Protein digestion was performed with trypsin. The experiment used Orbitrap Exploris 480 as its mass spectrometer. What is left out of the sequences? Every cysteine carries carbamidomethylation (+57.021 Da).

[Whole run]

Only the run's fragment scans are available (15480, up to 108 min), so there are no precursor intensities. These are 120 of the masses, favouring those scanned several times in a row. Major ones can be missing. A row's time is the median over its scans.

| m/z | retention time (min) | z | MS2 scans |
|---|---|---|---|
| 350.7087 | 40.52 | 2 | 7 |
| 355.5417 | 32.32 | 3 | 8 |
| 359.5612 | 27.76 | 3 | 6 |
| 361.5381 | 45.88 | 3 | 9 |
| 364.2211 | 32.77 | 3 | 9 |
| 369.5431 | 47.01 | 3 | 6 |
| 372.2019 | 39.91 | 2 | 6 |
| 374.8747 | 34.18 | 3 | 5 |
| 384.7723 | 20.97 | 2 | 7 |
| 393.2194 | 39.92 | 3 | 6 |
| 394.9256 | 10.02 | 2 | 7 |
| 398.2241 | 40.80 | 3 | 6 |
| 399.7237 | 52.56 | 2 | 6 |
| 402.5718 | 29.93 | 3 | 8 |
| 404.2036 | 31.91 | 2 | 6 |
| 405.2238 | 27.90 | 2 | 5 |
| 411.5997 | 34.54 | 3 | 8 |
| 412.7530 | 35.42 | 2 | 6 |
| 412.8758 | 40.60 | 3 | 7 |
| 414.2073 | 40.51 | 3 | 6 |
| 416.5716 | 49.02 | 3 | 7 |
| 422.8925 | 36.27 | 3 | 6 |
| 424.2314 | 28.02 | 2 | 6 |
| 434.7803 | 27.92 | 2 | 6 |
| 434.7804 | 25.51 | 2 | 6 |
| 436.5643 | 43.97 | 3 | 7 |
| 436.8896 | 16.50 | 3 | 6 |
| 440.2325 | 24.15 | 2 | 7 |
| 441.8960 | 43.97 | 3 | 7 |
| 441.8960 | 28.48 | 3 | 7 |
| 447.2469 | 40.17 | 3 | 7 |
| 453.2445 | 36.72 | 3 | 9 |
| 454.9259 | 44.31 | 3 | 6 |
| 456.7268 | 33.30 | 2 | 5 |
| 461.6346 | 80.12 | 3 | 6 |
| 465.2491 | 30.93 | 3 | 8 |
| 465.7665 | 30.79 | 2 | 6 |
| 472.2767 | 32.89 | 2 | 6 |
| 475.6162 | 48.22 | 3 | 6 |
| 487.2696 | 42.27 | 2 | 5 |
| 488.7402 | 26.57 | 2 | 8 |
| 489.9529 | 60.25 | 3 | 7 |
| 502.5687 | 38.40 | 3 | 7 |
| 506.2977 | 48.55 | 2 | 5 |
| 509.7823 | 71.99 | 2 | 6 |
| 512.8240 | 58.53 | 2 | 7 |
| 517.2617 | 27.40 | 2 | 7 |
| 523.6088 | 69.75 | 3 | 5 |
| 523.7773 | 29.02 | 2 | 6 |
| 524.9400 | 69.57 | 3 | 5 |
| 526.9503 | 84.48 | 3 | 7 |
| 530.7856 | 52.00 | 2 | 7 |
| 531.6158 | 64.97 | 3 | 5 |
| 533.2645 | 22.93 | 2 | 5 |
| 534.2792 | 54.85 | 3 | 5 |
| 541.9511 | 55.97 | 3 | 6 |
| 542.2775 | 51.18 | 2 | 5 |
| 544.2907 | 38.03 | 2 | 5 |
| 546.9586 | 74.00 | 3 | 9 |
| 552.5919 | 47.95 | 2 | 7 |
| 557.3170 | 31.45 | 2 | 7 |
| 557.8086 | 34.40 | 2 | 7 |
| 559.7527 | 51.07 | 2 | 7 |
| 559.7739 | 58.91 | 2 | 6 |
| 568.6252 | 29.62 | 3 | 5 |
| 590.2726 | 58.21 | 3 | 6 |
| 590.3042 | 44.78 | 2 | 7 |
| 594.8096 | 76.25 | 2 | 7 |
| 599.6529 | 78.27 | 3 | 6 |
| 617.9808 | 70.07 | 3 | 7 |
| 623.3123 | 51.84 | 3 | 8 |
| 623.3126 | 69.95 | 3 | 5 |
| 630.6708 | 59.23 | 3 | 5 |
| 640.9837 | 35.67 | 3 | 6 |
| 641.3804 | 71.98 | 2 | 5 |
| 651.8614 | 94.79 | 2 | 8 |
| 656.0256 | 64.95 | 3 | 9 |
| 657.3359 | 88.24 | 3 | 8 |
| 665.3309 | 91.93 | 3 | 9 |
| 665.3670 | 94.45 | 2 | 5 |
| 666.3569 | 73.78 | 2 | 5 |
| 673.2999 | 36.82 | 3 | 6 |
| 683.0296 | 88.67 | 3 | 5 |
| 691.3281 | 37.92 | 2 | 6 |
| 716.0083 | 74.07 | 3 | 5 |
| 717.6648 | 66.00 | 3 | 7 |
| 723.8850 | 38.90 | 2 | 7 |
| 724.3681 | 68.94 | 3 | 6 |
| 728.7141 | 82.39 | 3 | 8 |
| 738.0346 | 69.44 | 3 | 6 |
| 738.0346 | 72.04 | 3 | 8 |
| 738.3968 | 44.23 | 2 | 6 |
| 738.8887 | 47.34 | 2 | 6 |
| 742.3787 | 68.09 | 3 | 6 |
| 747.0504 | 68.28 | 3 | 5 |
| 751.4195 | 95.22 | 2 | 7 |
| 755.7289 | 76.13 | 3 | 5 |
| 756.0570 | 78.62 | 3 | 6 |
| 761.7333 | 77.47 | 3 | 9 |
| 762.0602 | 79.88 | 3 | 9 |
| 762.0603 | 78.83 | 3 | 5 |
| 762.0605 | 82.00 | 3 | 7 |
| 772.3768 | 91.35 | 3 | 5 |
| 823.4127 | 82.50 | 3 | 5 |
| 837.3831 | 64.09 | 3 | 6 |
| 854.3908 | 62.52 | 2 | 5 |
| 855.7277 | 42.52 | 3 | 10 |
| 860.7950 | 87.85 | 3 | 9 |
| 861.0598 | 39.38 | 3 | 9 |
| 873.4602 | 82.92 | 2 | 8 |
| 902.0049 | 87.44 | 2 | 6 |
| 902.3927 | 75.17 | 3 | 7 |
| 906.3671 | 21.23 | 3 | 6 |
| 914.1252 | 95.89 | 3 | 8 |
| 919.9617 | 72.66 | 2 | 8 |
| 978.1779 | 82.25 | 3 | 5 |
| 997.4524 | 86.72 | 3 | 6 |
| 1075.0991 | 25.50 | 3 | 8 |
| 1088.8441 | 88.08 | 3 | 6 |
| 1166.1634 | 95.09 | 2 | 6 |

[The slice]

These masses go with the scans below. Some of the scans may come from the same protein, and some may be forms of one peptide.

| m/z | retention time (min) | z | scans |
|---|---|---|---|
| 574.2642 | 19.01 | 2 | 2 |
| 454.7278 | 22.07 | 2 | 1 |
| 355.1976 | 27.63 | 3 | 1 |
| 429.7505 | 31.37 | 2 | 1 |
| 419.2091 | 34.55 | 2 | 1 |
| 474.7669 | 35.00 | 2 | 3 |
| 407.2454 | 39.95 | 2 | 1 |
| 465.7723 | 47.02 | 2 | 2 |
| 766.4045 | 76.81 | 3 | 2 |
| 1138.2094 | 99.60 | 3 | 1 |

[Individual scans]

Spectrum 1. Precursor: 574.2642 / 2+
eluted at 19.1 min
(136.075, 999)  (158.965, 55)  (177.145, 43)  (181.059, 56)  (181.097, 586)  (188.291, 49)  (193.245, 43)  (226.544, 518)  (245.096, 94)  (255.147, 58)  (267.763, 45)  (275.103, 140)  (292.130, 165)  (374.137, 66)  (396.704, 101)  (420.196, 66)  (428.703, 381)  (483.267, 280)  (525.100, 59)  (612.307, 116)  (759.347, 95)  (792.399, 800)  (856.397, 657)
Suggested sequence: YQPM(ox)EPNPR [99%]
Marked peaks:
| m/z | ion |
|---|---|
| 483.267 | y4 |
| 612.307 | y5 |
| 759.347 | y6 |
| 856.397 | y7 |
| 428.703 | y7(2+) |
| 292.130 | b2 |
| 255.147 | y2-NH3 |
| 792.399 | y7-CH4SO |
| 396.704 | y7-CH4SO(2+) |
| 420.196 | y7-NH3(2+) |
| 275.103 | b2-NH3 |
| 245.096 | int(PM(ox)) |
| 374.137 | int(PM(ox)E) |
| 136.075 | Imm-Y |

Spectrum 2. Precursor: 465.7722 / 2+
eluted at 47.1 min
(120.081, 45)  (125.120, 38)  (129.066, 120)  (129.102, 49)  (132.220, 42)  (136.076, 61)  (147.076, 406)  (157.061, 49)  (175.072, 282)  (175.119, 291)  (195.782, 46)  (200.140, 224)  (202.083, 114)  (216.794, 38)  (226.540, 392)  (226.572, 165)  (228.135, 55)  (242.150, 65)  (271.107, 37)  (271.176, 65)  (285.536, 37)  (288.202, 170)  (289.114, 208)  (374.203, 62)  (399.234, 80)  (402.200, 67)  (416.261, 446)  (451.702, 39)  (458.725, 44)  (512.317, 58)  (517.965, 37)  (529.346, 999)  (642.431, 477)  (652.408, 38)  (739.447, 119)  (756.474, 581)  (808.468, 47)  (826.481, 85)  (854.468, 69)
Suggested sequence: NSSLLGLAR [80%] / SNSLLLQR [5%]
More than one peptide fits the precursor and some of the fragments.
Marked peaks for the leading candidate:
| m/z | ion |
|---|---|
| 175.119 | y1 |
| 416.261 | y4 |
| 529.346 | y5 |
| 642.431 | y6 |
| 202.083 | b2 |
| 289.114 | b3 |
| 402.200 | b4 |
| 399.234 | y4-NH3 |
| 512.317 | y5-NH3 |
| 271.107 | b3-H2O |
| 374.203 | a4 |
| 147.076 | int(SS-CO) |
| 157.061 | int(SS-H2O) |
| 175.072 | int(SS) |
| 242.150 | int(GLA) |

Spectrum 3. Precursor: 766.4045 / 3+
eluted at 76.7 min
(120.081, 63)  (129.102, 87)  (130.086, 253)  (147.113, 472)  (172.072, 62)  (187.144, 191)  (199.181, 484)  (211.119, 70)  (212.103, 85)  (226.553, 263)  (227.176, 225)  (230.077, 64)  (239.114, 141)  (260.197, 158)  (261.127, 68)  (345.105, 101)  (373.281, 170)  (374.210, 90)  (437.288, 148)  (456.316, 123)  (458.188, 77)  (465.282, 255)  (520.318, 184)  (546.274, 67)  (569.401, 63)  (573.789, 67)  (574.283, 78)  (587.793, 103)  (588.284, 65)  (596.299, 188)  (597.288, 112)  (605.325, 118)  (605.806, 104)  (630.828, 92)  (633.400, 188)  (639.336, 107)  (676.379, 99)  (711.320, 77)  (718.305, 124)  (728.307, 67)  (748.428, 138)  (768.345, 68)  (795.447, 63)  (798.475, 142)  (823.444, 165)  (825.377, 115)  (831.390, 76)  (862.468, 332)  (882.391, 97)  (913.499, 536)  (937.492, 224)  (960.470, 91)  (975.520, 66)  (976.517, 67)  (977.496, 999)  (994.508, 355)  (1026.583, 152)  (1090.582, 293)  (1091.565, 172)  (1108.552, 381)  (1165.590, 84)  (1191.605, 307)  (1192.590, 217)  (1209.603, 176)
Suggested sequence: ITHRIHW(kyn)ESASLLRSEETK [30%]
Marked peaks:
| m/z | ion |
|---|---|
| 147.113 | y1 |
| 862.468 | y7 |
| 129.102 | y1-H2O |
| 130.086 | y1-NH3 |
| 573.789 | b9-H2O(2+) |
| 574.283 | b9-NH3(2+) |
| 187.144 | a2 |

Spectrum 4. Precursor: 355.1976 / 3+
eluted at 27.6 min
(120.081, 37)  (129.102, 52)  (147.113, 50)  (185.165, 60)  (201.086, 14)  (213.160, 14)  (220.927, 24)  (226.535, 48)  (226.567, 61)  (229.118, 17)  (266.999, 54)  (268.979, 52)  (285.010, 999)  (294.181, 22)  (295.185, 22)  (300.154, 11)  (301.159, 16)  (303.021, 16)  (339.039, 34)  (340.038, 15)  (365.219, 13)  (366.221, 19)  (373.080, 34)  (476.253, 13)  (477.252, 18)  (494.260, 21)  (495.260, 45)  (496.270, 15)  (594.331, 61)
Suggested sequence: KSPEKEAFK [85%]
Marked peaks:
| m/z | ion |
|---|---|
| 147.113 | y1 |
| 294.181 | y2 |
| 365.219 | y3 |
| 494.260 | y4 |
| 129.102 | y1-H2O |
| 476.253 | y4-H2O |
| 120.081 | Imm-F |

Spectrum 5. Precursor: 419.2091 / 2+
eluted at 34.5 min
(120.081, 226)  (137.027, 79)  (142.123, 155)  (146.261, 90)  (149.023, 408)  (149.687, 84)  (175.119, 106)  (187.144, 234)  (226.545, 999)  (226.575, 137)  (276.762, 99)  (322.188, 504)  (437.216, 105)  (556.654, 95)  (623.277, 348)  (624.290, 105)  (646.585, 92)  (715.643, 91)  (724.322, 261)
Suggested sequence: LTADDFR [90%]
Marked peaks:
| m/z | ion |
|---|---|
| 175.119 | y1 |
| 322.188 | y2 |
| 437.216 | y3 |
| 623.277 | y5 |
| 724.322 | y6 |
| 187.144 | a2 |
| 120.081 | Imm-F |

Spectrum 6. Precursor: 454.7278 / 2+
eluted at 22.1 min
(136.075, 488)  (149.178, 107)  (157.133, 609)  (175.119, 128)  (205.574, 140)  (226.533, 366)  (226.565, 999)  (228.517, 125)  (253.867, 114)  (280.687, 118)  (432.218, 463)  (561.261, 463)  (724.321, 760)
Suggested sequence: ALYEAGER [95%]
Marked peaks:
| m/z | ion |
|---|---|
| 175.119 | y1 |
| 432.218 | y4 |
| 561.261 | y5 |
| 724.321 | y6 |
| 157.133 | a2 |
| 136.075 | Imm-Y |

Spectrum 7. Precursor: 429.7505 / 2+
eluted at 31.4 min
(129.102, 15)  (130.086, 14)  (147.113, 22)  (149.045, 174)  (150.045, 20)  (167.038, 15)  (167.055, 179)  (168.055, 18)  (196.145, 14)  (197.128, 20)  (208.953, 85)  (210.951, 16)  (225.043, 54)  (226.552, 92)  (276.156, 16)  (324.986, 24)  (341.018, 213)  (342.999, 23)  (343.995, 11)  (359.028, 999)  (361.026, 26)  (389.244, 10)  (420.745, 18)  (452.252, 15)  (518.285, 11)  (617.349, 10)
Suggested sequence: QLVEIEK [90%]
Marked peaks:
| m/z | ion |
|---|---|
| 147.113 | y1 |
| 276.156 | y2 |
| 389.244 | y3 |
| 518.285 | y4 |
| 617.349 | y5 |
| 129.102 | y1-H2O |
| 130.086 | y1-NH3 |
| 452.252 | b4-H2O |
| 420.745 | p-H2O(2+) |

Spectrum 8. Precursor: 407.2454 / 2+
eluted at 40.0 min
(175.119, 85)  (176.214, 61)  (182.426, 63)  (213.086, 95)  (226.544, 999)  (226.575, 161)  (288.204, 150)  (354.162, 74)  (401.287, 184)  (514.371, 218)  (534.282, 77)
Suggested sequence: (pyro)-QTLSILR [75%]
Marked peaks:
| m/z | ion |
|---|---|
| 175.119 | y1 |
| 288.204 | y2 |
| 401.287 | y3 |
| 213.086 | b2 |

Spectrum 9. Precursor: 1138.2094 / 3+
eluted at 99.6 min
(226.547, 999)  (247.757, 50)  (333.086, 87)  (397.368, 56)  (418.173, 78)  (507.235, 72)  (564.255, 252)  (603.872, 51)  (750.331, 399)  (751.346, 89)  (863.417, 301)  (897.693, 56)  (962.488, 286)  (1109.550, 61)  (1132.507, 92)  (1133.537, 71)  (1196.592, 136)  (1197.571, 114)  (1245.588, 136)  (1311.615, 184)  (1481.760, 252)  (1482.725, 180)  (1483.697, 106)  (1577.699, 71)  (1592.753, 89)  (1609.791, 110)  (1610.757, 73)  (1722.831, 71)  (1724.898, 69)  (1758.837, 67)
Suggested sequence: AGICFGDSGGPLICDGIIQGIDSFVIWGCATR [90%]
Marked peaks:
| m/z | ion |
|---|---|
| 507.235 | y4 |
| 564.255 | y5 |
| 750.331 | y6 |
| 863.417 | y7 |
| 962.488 | y8 |
| 1109.550 | y9 |
| 1196.592 | y10 |
| 1311.615 | y11 |
| 1609.791 | y14 |
| 1722.831 | y15 |
| 1132.507 | b12 |
| 1245.588 | b13 |
| 1577.699 | b16 |
| 1592.753 | y14-NH3 |
| 333.086 | int(CDG) |

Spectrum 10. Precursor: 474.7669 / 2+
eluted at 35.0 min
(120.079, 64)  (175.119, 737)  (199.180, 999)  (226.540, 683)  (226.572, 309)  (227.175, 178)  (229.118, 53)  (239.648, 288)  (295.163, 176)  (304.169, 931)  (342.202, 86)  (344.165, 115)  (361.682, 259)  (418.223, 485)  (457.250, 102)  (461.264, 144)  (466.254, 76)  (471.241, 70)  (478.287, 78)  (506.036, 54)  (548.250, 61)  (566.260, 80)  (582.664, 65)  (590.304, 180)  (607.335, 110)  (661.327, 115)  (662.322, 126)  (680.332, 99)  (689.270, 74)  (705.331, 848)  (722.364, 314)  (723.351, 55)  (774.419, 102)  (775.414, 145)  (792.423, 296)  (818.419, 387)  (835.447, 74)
Suggested sequence: no confident match

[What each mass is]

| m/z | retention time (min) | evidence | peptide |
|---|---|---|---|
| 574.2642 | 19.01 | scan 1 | YQPM(ox)EPNPR |
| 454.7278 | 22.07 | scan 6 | ALYEAGER |
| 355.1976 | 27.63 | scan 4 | KSPEKEAFK |
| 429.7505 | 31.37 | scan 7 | QLVEIEK |
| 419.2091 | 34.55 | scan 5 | LTADDFR |
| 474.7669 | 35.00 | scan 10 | unknown |
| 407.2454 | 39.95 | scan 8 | (pyro)-QTLSILR (uncertain) |
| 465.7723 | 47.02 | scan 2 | NSSLLGLAR (uncertain) |
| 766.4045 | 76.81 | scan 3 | ITHRIHW(kyn)ESASLLRSEETK (only a guess) |
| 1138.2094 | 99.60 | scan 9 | AGICFGDSGGPLICDGIIQGIDSFVIWGCATR |